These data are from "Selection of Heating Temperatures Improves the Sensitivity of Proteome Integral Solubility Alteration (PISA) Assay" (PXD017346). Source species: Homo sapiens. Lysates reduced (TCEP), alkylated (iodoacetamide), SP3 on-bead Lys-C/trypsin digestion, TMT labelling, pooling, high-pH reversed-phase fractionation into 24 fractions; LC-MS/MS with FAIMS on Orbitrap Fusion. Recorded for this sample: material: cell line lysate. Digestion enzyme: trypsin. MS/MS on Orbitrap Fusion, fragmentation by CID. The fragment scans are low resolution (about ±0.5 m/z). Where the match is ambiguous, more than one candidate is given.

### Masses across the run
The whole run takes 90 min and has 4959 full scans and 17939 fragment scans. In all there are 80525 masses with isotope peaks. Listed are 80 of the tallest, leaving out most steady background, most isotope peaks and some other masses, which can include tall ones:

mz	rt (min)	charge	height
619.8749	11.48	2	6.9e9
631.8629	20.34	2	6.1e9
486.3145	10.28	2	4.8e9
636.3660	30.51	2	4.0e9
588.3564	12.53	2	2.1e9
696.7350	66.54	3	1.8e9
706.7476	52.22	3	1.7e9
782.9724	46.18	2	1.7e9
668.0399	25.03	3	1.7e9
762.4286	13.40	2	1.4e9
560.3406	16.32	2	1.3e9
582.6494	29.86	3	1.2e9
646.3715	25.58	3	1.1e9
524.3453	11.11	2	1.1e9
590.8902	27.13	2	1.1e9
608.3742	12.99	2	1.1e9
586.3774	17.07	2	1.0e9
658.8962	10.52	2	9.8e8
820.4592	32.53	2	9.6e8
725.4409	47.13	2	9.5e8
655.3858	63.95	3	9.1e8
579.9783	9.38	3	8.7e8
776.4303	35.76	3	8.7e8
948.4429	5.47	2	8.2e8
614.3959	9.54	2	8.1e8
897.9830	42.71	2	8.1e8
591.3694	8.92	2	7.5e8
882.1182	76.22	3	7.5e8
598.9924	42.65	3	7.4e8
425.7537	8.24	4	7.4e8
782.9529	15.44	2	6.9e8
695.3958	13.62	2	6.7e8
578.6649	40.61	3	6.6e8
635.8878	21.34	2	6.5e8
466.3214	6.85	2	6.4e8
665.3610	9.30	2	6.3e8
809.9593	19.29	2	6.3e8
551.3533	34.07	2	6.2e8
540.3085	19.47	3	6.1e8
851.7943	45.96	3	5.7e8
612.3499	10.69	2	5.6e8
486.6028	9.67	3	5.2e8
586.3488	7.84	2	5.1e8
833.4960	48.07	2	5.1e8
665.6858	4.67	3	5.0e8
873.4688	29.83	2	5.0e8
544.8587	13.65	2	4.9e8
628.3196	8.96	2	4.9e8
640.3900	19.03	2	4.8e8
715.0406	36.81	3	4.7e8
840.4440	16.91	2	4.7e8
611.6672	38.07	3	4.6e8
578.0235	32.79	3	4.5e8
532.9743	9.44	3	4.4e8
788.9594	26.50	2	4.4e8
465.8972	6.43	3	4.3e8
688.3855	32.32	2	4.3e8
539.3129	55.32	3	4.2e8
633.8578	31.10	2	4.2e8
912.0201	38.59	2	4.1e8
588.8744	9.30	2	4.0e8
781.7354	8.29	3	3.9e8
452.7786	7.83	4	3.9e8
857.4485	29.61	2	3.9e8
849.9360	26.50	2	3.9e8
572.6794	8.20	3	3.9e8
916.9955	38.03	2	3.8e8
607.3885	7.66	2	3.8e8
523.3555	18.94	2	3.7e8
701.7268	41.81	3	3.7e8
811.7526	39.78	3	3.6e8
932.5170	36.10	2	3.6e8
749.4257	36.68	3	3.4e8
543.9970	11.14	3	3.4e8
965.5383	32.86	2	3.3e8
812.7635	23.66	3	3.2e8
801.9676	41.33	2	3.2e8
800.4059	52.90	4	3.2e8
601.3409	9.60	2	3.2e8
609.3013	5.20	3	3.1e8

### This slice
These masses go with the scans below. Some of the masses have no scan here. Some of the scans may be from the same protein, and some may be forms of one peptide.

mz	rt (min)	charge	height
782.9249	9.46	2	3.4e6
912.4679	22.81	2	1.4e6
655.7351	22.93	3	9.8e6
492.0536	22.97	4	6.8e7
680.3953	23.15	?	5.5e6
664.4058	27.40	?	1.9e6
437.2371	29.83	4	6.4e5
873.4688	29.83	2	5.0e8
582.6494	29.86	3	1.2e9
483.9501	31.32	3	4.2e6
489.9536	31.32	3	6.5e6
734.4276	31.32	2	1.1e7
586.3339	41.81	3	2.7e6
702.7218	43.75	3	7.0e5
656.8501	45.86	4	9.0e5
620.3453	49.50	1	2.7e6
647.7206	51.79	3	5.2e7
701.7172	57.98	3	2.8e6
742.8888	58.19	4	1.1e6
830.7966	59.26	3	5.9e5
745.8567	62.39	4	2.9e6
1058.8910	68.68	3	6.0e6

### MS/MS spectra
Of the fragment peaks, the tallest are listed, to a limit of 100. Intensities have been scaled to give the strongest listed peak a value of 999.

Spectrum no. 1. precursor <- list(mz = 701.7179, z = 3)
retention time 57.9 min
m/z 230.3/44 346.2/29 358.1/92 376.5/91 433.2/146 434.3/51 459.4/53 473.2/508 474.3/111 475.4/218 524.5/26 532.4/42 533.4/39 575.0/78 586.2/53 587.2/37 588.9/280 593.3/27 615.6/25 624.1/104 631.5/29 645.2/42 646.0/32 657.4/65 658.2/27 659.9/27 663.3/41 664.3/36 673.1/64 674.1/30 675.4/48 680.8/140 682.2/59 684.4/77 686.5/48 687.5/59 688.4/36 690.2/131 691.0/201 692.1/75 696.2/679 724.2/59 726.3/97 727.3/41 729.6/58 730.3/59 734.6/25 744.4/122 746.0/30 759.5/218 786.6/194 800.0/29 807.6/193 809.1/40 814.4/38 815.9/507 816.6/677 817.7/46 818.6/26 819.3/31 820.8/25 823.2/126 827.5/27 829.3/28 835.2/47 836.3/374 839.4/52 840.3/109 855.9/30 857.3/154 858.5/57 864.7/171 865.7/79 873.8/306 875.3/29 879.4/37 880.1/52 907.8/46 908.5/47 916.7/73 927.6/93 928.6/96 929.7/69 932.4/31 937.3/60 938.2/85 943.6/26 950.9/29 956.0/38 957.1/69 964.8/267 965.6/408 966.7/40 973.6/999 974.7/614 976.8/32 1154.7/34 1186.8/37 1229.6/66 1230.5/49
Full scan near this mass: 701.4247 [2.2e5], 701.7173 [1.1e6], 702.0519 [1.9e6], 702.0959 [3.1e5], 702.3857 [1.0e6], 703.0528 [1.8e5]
Matched peaks: 346.2 (y3 +GNR), 814.4 (y7), 927.6 (y8 +L), 624.1 (y11(2+) +PAE[+21.9819]), 680.8 (y12(2+) +L), 759.5 (y14(2+) +AS), 815.9 (y15(2+) +L), 873.8 (y16(2+) +D), 358.1 (b1 +[+229.1629]-Q), 473.2 (b2 +D), 586.2 (b3 +L), 657.4 (b4 +A), 744.4 (b5 +S), 857.3 (b6 +L), 588.9 (b9(2+) +PAE[+21.9819]), 823.2 (b13(2+)), 964.8 (b16(2+) +IGN), 864.7 (y16-H2O(2+)), 726.3 (b5-H2O), 840.3 (b6-NH3), 474.3 (b2 iso1), 658.2 (b4 iso1), 858.5 (b6 iso1)
Match: [+229.1629]-QDLASLPAELINQIGNR plus a sodium ion in place of a proton (+21.982 Da), site not determined (fairly confident)

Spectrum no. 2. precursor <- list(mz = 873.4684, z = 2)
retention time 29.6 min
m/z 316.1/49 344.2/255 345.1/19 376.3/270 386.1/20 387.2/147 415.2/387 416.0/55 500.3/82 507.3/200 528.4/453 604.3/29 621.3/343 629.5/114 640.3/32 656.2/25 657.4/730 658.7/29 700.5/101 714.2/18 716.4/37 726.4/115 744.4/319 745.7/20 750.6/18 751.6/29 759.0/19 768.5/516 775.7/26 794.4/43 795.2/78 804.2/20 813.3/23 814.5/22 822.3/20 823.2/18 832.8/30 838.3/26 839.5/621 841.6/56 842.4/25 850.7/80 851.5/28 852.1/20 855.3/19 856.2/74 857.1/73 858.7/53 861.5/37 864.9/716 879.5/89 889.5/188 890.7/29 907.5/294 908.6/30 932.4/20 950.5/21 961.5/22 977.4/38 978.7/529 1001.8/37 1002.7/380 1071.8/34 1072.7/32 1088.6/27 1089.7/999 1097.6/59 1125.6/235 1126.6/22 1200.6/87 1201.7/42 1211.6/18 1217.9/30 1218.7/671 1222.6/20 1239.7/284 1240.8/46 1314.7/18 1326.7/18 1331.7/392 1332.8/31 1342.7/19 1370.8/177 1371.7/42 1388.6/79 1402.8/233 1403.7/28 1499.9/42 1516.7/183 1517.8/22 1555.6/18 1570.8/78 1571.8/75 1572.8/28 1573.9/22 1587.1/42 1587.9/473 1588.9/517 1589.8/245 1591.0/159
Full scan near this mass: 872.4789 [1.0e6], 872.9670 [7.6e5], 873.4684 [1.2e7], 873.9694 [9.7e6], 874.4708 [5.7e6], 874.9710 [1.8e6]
Matched peaks: 376.3 (y1 +K[+229.1629]), 507.3 (y2 +M), 621.3 (y3 +N), 768.5 (y4 +F), 839.5 (y5 +A), 1002.7 (y6 +Y), 1089.7 (y7 +S), 1218.7 (y8 +E), 1331.7 (y9 +L), 1402.8 (y10 +A), 344.2 (b1 +[+229.1629]-N), 415.2 (b2 +A), 528.4 (b3 +L), 657.4 (b4 +E), 744.4 (b5 +S), 907.5 (b6 +Y), 978.7 (b7 +A), 1125.6 (b8 +F), 1239.7 (b9 +N), 1370.8 (b10 +M), 604.3 (y3-NH3), 751.6 (y4-NH3), 1200.6 (y8-H2O), 640.3 (b4-NH3), 726.4 (b5-H2O), 889.5 (b6-H2O), 961.5 (b7-NH3), 316.1 (a1), 387.2 (a2), 500.3 (a3), 629.5 (a4), 879.5 (a6), 1097.6 (a8), 864.9 (p-H2O(2+)), 416.0 (b2 iso1), 890.7 (b6-H2O iso1), 908.6 (b6 iso1), 1126.6 (b8 iso1), 1240.8 (b9 iso1), 1332.8 (y9 iso1), 1371.7 (b10 iso1), 1403.7 (y10 iso1)
Match: [+229.1629]-NALESYAFNMK[+229.1629] (confident)

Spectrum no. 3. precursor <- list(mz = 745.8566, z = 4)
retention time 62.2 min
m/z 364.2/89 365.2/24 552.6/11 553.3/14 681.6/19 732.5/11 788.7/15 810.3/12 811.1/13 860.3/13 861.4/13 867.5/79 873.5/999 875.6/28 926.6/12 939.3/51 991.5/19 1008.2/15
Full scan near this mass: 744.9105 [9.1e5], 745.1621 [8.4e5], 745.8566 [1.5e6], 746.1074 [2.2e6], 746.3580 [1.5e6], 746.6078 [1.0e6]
Matched peaks: 364.2 (y3 +PTF), 939.3 (y13(2+)), 365.2 (y3 iso1)
Match: [+229.1629]-AIEDSDMLQETMEEYMNK[+229.1629]PTF (fairly confident)

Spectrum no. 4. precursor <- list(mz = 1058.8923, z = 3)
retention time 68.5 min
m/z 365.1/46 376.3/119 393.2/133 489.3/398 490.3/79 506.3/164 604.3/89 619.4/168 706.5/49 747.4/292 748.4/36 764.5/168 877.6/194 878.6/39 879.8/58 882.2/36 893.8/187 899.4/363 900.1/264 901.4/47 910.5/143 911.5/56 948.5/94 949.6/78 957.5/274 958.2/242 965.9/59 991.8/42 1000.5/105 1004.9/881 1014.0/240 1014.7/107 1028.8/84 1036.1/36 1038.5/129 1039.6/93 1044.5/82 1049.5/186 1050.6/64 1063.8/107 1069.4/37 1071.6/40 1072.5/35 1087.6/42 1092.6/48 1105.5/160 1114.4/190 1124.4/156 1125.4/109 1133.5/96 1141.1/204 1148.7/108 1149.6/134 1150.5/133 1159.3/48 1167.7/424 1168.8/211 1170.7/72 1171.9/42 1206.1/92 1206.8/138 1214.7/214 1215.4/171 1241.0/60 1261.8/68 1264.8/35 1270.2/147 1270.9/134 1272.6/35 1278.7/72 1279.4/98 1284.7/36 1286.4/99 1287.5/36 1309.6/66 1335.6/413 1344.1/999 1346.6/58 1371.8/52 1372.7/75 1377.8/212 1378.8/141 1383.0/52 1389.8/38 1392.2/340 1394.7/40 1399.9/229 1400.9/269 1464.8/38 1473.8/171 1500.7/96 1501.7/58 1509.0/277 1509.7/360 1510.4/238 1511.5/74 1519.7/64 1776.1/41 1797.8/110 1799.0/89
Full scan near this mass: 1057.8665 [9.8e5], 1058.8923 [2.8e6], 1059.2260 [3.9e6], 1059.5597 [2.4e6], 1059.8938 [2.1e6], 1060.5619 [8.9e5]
Matched peaks: 376.3 (y1 +K[+229.1629]), 489.3 (y2 +I), 604.3 (y3 +D), 764.5 (y4 +C[+57.0215]), 877.6 (y5 +L), 948.5 (y6 +A), 1049.5 (y7 +T), 1148.7 (y8 +V), 1261.8 (y9 +L), 1389.8 (y10 +Q), 1797.8 (y13 +PC[+57.0215]E[+21.9819]), 899.4 (y13(2+)), 1069.4 (y16(2+) +EPI), 1133.5 (y17(2+) +Q), 1214.7 (y18(2+) +Y), 1278.7 (y19(2+) +Q), 1335.6 (y20(2+) +L), 1392.2 (y21(2+) +L), 393.2 (b1 +[+229.1629]-Y), 506.3 (b2 +L), 619.4 (b3 +L), 910.5 (b5 +QY), 1038.5 (b6 +Q), 1167.7 (b7 +E), 1264.8 (b8 +P), 1377.8 (b9 +I), 893.8 (b12(2+) +PC[+57.0215]E[+21.9819]), 957.5 (b13(2+) +Q), 1014.0 (b14(2+) +L), 1063.8 (b15(2+) +V), 1114.4 (b16(2+) +T), 1286.4 (b19(2+) +ALC[+57.0215]), 1344.1 (b20(2+) +D), 1371.8 (y10-H2O), 1372.7 (y10-NH3), 747.4 (b4 or y4-NH3), 1004.9 (y15(2+) or b14-H2O(2+)), 1149.6 (b17(2+) or b7-H2O), 490.3 (y2 iso1), 878.6 (y5 iso1), 911.5 (b5 iso1), 1039.6 (b6 iso1), 1050.6 (y7 iso1), 1168.8 (b7 iso1), 1378.8 (b9 iso1), 1799.0 (y13 iso1)
Match: [+229.1629]-YLLQYQEPIPC[+57.0215]EQLVTALC[+57.0215]DIK[+229.1629] + a sodium ion in place of a proton (+21.982 Da) (site open) (fairly confident)

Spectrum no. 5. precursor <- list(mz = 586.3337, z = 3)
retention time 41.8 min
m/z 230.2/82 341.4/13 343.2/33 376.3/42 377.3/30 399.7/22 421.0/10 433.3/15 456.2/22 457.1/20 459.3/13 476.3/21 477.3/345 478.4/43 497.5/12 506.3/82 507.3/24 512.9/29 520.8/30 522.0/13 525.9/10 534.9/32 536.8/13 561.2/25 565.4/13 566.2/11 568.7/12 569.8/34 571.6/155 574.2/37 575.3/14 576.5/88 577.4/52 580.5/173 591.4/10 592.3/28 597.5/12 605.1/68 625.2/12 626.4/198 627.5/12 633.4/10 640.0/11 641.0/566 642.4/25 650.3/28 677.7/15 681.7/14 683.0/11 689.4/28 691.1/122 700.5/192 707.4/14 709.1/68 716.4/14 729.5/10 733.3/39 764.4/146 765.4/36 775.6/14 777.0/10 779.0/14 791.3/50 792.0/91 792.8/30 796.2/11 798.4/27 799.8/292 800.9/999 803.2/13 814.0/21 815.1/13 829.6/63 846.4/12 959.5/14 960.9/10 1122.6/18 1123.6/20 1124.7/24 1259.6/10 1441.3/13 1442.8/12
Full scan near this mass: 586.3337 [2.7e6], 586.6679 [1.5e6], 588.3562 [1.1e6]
Matched peaks: -
Match: unassigned

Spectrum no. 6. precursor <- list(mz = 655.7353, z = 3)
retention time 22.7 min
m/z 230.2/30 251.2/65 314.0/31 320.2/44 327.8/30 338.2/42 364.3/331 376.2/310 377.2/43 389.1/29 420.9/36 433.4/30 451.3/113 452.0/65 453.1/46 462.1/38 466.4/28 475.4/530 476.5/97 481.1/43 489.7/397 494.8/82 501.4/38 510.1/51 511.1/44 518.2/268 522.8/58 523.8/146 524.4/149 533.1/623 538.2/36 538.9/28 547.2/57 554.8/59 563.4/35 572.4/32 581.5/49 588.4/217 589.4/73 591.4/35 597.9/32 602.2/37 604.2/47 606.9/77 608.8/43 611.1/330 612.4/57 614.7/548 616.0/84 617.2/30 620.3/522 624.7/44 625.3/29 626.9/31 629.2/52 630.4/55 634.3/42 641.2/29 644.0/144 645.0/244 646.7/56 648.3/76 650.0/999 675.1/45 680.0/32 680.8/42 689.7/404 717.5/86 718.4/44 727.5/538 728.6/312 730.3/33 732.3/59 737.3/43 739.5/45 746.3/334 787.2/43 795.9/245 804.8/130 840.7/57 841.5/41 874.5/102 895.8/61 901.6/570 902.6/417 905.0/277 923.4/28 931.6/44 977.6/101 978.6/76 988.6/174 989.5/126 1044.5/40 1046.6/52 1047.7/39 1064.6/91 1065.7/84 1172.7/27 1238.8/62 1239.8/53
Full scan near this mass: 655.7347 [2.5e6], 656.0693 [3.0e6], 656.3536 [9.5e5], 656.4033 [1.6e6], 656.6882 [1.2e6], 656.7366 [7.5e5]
Matched peaks: 376.2 (y1 +K[+229.1629]), 475.4 (y2 +V), 588.4 (y3 +I), 717.5 (y4 +E), 901.6 (y6 +PS), 451.3 (y6(2+)), 988.6 (y7 +S), 494.8 (y7(2+)), 563.4 (y8(2+) +H), 1238.8 (y9 +L), 620.3 (y9(2+)), 612.4 (b3 +[+229.1629]-RLI), 727.5 (b4 +D), 364.3 (b4(2+)), 840.7 (b5 +L), 977.6 (b6 +H), 1064.6 (b7 +S), 533.1 (b7(2+)), 581.5 (b8(2+) +P), 689.7 (b10(2+) +SE), 746.3 (b11(2+) +I), 795.9 (b12(2+) +V), 1046.6 (b7-H2O), 523.8 (b7-H2O(2+)), 616.0 (b9-H2O(2+)), 489.7 (b6(2+) or y11(3+)), 650.0 (p-H2O(3+)), 377.2 (y1 iso1), 476.5 (y2 iso1), 589.4 (y3 iso1), 718.4 (y4 iso1), 728.6 (b4 iso1), 902.6 (y6 iso1), 978.6 (b6 iso1), 989.5 (y7 iso1), 1239.8 (y9 iso1)
Match: [+229.1629]-RLIDLHSPSEIVK[+229.1629] (confident)

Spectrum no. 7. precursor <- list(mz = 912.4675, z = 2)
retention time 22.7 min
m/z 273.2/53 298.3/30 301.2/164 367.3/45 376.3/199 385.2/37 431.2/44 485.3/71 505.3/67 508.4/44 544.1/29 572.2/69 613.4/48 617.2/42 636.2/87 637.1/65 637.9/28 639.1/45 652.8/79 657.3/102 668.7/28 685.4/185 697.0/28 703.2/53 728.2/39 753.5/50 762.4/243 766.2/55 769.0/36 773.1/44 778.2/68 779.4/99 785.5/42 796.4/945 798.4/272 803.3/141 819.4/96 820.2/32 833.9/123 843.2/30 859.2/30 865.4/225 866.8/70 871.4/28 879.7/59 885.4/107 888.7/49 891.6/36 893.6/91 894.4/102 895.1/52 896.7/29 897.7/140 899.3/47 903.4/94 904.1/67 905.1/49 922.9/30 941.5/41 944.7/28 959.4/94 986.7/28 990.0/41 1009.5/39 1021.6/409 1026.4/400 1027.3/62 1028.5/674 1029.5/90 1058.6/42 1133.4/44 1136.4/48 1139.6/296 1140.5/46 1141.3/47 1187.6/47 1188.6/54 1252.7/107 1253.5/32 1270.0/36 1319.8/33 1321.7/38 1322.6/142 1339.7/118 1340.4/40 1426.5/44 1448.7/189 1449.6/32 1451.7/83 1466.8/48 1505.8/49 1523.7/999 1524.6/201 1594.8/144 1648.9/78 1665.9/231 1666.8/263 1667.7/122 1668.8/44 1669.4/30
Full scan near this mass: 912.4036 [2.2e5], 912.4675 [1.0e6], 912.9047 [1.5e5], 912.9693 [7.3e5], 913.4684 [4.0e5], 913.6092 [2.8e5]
Matched peaks: 376.3 (y1 +K[+229.1629]), 505.3 (y2 +E), 636.2 (y3 +M), 796.4 (y4 +C[+57.0215]), 1026.4 (y6 +DD), 1139.6 (y7 +I), 1252.7 (y8 +L), 1339.7 (y9 +S), 1523.7 (y11 +PS), 762.4 (y11(2+)), 301.2 (b1 +[+229.1629]-A), 485.3 (b3 +PS), 572.2 (b4 +S), 685.4 (b5 +L), 798.4 (b6 +I), 1028.5 (b8 +DD), 1188.6 (b9 +C[+57.0215]), 1319.8 (b10 +M), 1448.7 (b11 +E), 779.4 (y4-NH3), 894.4 (y5-NH3), 1009.5 (y6-NH3), 1321.7 (y9-H2O), 1322.6 (y9-NH3), 1505.8 (y11-H2O), 273.2 (a1), 903.4 (p-H2O(2+)), 1027.3 (y6 iso1), 1029.5 (b8 iso1), 1140.5 (y7 iso1), 1253.5 (y8 iso1), 1449.6 (b11 iso1), 1524.6 (y11 iso1)
Match: [+229.1629]-APSSLIDDC[+57.0215]MEK[+229.1629] (confident)

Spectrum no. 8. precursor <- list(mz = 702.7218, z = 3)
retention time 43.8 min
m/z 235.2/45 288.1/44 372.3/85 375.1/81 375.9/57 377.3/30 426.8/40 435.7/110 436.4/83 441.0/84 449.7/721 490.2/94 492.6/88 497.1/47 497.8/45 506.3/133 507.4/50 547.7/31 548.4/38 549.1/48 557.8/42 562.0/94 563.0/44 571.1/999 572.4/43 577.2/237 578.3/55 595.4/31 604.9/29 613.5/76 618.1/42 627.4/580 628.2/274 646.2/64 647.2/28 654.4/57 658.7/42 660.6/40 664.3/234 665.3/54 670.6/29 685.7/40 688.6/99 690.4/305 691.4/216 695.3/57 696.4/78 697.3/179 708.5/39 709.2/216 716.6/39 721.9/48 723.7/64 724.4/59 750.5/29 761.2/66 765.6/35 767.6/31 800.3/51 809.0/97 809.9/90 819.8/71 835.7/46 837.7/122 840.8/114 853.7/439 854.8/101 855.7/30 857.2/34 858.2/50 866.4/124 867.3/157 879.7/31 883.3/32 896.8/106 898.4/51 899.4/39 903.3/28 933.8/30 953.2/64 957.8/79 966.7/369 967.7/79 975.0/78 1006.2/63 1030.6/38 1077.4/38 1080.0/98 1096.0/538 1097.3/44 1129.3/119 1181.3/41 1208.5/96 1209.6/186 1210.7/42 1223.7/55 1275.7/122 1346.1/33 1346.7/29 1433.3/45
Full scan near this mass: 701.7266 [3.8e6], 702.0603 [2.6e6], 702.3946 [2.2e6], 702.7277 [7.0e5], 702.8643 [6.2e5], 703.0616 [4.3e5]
Matched peaks: 288.1 (y2 +LR), 375.1 (y3 +S), 490.2 (y4 +D), 577.2 (y5 +S), 690.4 (y6 +L), 853.7 (y7 +Y), 548.4 (y9(2+) +EL), 1208.5 (y10 +L), 604.9 (y10(2+)), 721.9 (y12(2+) +PH), 506.3 (b2 +[+229.1629]-YL), 664.3 (b4 +GT), 898.4 (b6 +PH), 571.1 (b8(2+) +LE), 627.4 (b9(2+) +L), 709.2 (b10(2+) +Y), 765.6 (b11(2+) +L), 809.0 (b12(2+) +S), 866.4 (b13(2+) +D), 562.0 (b8-H2O(2+)), 449.7 (b6(2+) or y11(3+)), 966.7 (b15(2+) or y8), 507.4 (b2 iso1), 578.3 (y5 iso1), 665.3 (b4 iso1), 854.8 (y7 iso1)
Match: [+229.1629]-YLGTPHLELYLSDSLR (confident)

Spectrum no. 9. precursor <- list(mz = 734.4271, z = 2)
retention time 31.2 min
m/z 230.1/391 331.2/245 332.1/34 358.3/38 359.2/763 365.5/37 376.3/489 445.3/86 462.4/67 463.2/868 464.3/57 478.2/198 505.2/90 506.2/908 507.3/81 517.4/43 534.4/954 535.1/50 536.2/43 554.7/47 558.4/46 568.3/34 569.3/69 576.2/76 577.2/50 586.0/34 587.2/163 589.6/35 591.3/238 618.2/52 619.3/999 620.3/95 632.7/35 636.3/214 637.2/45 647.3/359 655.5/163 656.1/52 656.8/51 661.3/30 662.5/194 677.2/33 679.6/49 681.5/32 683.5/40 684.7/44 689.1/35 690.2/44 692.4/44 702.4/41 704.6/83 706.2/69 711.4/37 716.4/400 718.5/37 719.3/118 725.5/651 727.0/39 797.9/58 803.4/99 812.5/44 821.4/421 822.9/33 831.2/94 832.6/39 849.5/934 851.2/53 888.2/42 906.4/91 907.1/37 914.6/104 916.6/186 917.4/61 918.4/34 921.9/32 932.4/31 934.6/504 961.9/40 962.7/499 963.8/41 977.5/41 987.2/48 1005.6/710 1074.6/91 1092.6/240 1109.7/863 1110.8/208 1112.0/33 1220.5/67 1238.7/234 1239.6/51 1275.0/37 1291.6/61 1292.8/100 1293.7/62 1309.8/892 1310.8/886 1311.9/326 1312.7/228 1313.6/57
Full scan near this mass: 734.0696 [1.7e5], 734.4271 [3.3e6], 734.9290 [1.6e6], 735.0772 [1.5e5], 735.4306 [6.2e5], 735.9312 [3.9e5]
Matched peaks: 376.3 (y1 +K[+229.1629]), 463.2 (y2 +S), 534.4 (y3 +A), 647.3 (y4 +L), 849.5 (y6 +DS), 962.7 (y7 +L), 1109.7 (y8 +F), 359.2 (b1 +[+229.1629]-E), 506.2 (b2 +F), 619.3 (b3 +L), 821.4 (b5 +DS), 934.6 (b6 +L), 1005.6 (b7 +A), 1092.6 (b8 +S), 358.3 (y1-H2O), 445.3 (y2-H2O), 517.4 (y3-NH3), 832.6 (y6-NH3), 716.4 (b4-H2O), 803.4 (b5-H2O), 916.6 (b6-H2O), 1074.6 (b8-H2O), 331.2 (a1), 478.2 (a2), 591.3 (a3), 906.4 (a6), 725.5 (p-H2O(2+)), 464.3 (y2 iso1), 507.3 (b2 iso1), 620.3 (b3 iso1), 917.4 (b6-H2O iso1), 963.8 (y7 iso1), 1110.8 (y8 iso1)
Match: [+229.1629]-EFLDSLASK[+229.1629] (confident)

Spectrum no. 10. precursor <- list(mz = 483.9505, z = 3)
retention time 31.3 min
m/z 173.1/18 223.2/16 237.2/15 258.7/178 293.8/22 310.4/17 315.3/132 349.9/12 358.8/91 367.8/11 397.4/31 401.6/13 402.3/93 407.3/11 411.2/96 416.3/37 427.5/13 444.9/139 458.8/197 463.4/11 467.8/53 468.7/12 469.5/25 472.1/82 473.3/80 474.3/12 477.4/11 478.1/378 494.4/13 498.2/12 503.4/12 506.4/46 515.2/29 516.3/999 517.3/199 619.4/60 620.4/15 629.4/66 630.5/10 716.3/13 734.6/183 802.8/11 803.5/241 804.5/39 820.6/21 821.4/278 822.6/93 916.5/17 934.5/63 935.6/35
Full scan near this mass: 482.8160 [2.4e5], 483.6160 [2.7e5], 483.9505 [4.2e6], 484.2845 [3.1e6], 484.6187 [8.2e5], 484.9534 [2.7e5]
Compared with scan 9, this peptide measures about 18.01 Da lighter. Recurring here: that scan's b2, b3, b5 and b6. Moved by the same mass: that scan's y3 to 516.3, y4 to 629.4.
Matched peaks: 516.3 (y3 +AS[-18.0106]K[+229.1629]), 258.7 (y3(2+)), 629.4 (y4 +L), 315.3 (y4(2+)), 416.3 (y6(2+) +DS), 506.4 (b2 +[+229.1629]-EF), 619.4 (b3 +L), 734.6 (b4 +D), 821.4 (b5 +S), 411.2 (b5(2+)), 934.5 (b6 +L), 467.8 (b6(2+)), 803.5 (b5-H2O), 402.3 (b5-H2O(2+)), 458.8 (b6-H2O(2+)), 358.8 (y5(2+) or b4-H2O(2+)), 478.1 (p-H2O(3+)), 517.3 (y3 iso1), 620.4 (b3 iso1), 630.5 (y4 iso1), 804.5 (b5-H2O iso1), 822.6 (b5 iso1), 935.6 (b6 iso1)
Match: [+229.1629]-EFLDSLAS[-18.0106]K[+229.1629] (fairly confident)

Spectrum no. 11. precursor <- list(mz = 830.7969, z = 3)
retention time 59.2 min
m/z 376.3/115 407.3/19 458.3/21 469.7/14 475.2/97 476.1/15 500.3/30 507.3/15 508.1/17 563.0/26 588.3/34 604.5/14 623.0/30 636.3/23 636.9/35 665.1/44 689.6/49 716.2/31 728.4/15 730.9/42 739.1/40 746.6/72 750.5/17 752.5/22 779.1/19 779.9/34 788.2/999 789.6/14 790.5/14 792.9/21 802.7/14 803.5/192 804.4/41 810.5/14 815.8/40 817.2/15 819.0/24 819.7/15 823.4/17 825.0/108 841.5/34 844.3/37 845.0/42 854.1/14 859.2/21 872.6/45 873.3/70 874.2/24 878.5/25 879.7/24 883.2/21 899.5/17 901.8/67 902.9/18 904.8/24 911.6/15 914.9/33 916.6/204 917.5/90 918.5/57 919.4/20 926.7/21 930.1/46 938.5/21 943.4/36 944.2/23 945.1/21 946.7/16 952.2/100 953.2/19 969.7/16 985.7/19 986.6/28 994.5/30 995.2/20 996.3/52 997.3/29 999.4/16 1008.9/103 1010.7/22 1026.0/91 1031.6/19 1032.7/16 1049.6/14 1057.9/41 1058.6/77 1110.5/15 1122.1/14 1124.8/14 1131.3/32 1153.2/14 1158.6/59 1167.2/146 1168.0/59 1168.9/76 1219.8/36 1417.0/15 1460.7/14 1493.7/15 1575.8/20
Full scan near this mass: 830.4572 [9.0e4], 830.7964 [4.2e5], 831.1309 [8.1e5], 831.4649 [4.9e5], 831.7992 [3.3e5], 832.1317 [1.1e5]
Matched peaks: 376.3 (y1 +K[+229.1629]), 475.2 (y2 +V), 588.3 (y3 +L), 689.6 (y4 +T), 746.6 (y5 +G), 803.5 (y6 +G), 916.6 (y7 +I), 1219.8 (y10 +GMD), 500.3 (b2 +[+229.1629]-NR), 841.5 (b5 +PPF), 938.5 (b6 +P), 563.0 (b7(2+) +W), 665.1 (b9(2+) +FG), 788.2 (b11(2+) +MD), 952.2 (b15(2+)), 1008.9 (b16(2+) +L), 825.0 (p-H2O(3+)), 476.1 (y2 iso1), 804.4 (y6 iso1), 917.5 (y7 iso1)
Match: [+229.1629]-NRPPFPWFGMDIGGTLVK[+229.1629] (confident)

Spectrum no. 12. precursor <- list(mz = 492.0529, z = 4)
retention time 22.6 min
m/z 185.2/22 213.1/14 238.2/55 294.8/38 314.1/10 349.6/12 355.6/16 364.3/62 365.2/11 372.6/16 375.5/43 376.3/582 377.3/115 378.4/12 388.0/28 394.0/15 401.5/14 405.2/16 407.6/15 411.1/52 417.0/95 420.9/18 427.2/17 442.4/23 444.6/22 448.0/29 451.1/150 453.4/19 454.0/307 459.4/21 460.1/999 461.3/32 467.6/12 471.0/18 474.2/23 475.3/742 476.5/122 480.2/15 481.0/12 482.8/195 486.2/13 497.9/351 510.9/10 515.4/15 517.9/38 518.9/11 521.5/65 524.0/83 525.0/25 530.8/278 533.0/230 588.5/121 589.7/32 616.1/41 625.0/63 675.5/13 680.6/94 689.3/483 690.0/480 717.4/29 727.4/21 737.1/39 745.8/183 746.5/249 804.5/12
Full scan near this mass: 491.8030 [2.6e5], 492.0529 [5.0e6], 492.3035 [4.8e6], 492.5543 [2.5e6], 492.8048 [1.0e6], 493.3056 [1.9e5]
The same neutral mass as scan 6, in a different charge state and at about the same time. The peaks in common include scan 6's b4(2+), b7(2+), b10(2+), y1, y2, y3, y4 and y6(2+).
Matched peaks: 376.3 (y1 +K[+229.1629]), 475.3 (y2 +V), 238.2 (y2(2+)), 588.5 (y3 +I), 294.8 (y3(2+)), 717.4 (y4 +E), 451.1 (y6(2+) +PS), 727.4 (b4), 364.3 (b4(2+)), 533.0 (b7(2+) +LHS), 625.0 (b9(2+) +PS), 417.0 (b9(3+)), 689.3 (b10(2+) +E), 460.1 (b10(3+)), 745.8 (b11(2+) +I), 497.9 (b11(3+)), 530.8 (b12(3+) +V), 524.0 (b7-H2O(2+)), 680.6 (b10-H2O(2+)), 377.3 (y1 iso1), 476.5 (y2 iso1)
Match: [+229.1629]-RLIDLHSPSEIVK[+229.1629] (confident)

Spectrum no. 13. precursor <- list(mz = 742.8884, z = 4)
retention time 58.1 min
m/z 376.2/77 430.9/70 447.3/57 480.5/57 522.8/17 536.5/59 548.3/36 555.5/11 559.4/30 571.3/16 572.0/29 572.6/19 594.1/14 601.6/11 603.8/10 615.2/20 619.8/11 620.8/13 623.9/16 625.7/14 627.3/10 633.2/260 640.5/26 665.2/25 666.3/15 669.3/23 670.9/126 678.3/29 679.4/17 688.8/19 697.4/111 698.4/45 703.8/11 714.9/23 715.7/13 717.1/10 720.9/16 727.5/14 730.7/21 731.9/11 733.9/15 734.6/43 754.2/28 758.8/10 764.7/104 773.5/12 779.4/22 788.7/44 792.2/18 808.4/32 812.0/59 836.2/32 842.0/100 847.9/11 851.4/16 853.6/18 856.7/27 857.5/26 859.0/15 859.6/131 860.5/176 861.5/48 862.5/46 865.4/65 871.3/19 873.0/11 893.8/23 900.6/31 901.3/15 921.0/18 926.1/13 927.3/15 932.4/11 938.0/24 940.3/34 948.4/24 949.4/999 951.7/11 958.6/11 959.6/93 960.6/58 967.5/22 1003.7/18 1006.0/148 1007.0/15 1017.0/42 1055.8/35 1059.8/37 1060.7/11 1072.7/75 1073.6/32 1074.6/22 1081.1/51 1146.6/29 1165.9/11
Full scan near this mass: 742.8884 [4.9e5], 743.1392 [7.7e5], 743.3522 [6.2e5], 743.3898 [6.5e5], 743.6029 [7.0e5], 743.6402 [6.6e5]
Matched peaks: -
Match: none found

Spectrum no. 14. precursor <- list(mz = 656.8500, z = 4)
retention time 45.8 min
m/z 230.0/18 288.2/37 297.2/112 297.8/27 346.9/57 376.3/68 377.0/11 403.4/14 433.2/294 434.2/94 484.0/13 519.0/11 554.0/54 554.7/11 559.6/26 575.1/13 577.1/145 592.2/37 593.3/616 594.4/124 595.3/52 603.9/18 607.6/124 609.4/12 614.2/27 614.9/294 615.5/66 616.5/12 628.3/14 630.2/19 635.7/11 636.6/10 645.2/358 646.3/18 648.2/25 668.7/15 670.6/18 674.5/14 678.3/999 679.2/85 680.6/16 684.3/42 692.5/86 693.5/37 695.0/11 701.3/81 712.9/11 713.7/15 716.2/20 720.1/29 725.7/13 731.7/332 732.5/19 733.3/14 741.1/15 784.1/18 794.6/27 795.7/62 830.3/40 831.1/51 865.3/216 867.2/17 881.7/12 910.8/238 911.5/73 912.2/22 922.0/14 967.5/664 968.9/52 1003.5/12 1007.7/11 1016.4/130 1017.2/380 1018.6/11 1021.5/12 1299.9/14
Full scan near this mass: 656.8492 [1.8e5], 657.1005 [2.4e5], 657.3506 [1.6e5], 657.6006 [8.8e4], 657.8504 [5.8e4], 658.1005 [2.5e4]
Matched peaks: 376.3 (y1 +K[+229.1629]), 433.2 (y2 +G), 593.3 (y3 +C[+57.0215]), 297.2 (y3(2+)), 692.5 (y4 +V), 346.9 (y4(2+)), 678.3 (b10(2+)), 910.8 (b14(2+)), 967.5 (b15(2+) +L), 1016.4 (b16(2+) +V), 434.2 (y2 iso1), 594.4 (y3 iso1), 693.5 (y4 iso1)
Match: [+229.1629]-LC[+57.0215]SISLSHINAYAC[+57.0215]LVC[+57.0215]GK[+229.1629] (confident)

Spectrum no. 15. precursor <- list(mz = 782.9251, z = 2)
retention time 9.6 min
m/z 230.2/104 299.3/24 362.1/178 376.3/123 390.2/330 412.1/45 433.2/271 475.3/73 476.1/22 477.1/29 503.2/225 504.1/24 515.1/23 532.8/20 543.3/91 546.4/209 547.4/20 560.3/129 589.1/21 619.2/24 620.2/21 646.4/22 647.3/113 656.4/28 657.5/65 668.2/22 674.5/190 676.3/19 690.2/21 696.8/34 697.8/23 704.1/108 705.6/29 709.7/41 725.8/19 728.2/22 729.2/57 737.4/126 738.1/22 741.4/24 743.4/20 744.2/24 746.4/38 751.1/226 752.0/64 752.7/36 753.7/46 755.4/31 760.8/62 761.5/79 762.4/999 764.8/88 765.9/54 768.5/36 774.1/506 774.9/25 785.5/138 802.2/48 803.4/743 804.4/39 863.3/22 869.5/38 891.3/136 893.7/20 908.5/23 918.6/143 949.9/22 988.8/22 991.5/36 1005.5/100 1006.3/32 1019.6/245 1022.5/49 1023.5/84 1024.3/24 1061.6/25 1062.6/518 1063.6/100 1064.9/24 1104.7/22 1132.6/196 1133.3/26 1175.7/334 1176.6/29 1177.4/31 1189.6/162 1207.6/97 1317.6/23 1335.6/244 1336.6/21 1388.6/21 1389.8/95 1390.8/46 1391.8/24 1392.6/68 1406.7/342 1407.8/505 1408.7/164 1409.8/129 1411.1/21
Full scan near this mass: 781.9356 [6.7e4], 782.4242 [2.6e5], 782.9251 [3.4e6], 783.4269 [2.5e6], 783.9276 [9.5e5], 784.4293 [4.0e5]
Matched peaks: 376.3 (y1 +K[+229.1629]), 433.2 (y2 +G), 546.4 (y3 +L), 674.5 (y4 +Q), 803.4 (y5 +E), 918.6 (y6 +D), 1005.5 (y7 +S), 1062.6 (y8 +G), 1175.7 (y9 +I), 390.2 (b1 +[+229.1629]-C[+57.0215]), 560.3 (b3 +IG), 647.3 (b4 +S), 762.4 (b5 +D), 891.3 (b6 +E), 1019.6 (b7 +Q), 1132.6 (b8 +L), 1189.6 (b9 +G), 656.4 (y4-H2O), 657.5 (y4-NH3), 785.5 (y5-H2O), 543.3 (b3-NH3), 362.1 (a1), 475.3 (a2), 991.5 (a7), 503.2 (b2 or y7(2+)), 774.1 (p-H2O(2+)), 547.4 (y3 iso1), 804.4 (y5 iso1), 1063.6 (y8 iso1), 1176.6 (y9 iso1)
Match: [+229.1629]-C[+57.0215]IGSDEQLGK[+229.1629] (confident)

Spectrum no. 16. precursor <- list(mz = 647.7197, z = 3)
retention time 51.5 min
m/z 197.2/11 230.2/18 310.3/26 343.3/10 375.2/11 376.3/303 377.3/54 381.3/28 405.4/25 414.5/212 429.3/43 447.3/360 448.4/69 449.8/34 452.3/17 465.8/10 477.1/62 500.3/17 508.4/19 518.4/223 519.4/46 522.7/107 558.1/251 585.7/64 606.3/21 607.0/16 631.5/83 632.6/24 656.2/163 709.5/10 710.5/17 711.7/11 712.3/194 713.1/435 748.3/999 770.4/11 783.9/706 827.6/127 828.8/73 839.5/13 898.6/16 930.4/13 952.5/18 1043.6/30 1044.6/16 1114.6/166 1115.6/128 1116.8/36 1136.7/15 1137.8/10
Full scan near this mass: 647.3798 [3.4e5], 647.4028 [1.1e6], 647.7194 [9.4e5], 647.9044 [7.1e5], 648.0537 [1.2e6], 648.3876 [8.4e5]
Matched peaks: 376.3 (y1 +K[+229.1629]), 447.3 (y2 +A), 518.4 (y3 +A), 631.5 (y4 +L), 827.6 (y6 +PV), 414.5 (y6(2+)), 898.6 (y7 +A), 449.8 (y7(2+)), 770.4 (b5), 1043.6 (b7 +C[+57.0215]I), 522.7 (b7(2+)), 1114.6 (b8 +A), 558.1 (b8(2+)), 606.3 (b9(2+) +P), 656.2 (b10(2+) +V), 712.3 (b11(2+) +L), 748.3 (b12(2+) +A), 783.9 (b13(2+) +A), 429.3 (y2-H2O), 377.3 (y1 iso1), 448.4 (y2 iso1), 519.4 (y3 iso1), 632.6 (y4 iso1), 1044.6 (b7 iso1), 1115.6 (b8 iso1)
Match: [+229.1629]-PIGLC[+57.0215]C[+57.0215]IAPVLAAK[+229.1629] (confident)

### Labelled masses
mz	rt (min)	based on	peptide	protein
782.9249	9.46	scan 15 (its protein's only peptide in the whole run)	[+229.1629]-C[+57.0215]IGSDEQLGK[+229.1629]	EIF2AK4 (rests on one peptide)
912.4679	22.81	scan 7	[+229.1629]-APSSLIDDC[+57.0215]MEK[+229.1629]	TBC1D4
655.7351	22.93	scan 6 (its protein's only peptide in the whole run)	[+229.1629]-RLIDLHSPSEIVK[+229.1629]	RPS20 (rests on one peptide)
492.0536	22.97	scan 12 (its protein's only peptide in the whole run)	[+229.1629]-RLIDLHSPSEIVK[+229.1629]	RPS20 (rests on one peptide)
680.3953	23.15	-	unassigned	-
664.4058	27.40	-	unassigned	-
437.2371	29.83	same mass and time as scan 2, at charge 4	[+229.1629]-NALESYAFNMK[+229.1629]	HSPA1A (or a close relative)
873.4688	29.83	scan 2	[+229.1629]-NALESYAFNMK[+229.1629]	HSPA1A (or a close relative)
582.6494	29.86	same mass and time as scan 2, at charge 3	[+229.1629]-NALESYAFNMK[+229.1629]	HSPA1A (or a close relative)
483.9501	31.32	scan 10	[+229.1629]-EFLDSLAS[-18.0106]K[+229.1629]	QRICH1
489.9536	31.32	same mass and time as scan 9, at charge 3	[+229.1629]-EFLDSLASK[+229.1629]	QRICH1
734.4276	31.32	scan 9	[+229.1629]-EFLDSLASK[+229.1629]	QRICH1
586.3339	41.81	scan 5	unassigned	-
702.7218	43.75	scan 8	[+229.1629]-YLGTPHLELYLSDSLR	FAM83D
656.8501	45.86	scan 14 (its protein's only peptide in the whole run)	[+229.1629]-LC[+57.0215]SISLSHINAYAC[+57.0215]LVC[+57.0215]GK[+229.1629]	USP39 (rests on one peptide)
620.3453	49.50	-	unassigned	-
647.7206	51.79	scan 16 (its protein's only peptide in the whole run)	[+229.1629]-PIGLC[+57.0215]C[+57.0215]IAPVLAAK[+229.1629]	GATD3 (rests on one peptide)
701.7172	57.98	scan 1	[+229.1629]-QDLASLPAELINQIGNR with a sodium ion in place of a proton (+21.982 Da) (unlocalised)	NACC1
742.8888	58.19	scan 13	unassigned	-
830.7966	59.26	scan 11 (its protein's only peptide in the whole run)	[+229.1629]-NRPPFPWFGMDIGGTLVK[+229.1629]	PANK1 (rests on one peptide)
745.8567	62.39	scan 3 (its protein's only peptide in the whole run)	[+229.1629]-AIEDSDMLQETMEEYMNK[+229.1629]PTF	AP1S3 (rests on one peptide)
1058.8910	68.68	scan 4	[+229.1629]-YLLQYQEPIPC[+57.0215]EQLVTALC[+57.0215]DIK[+229.1629] with a sodium ion in place of a proton (+21.982 Da) (unlocalised)	PSMA4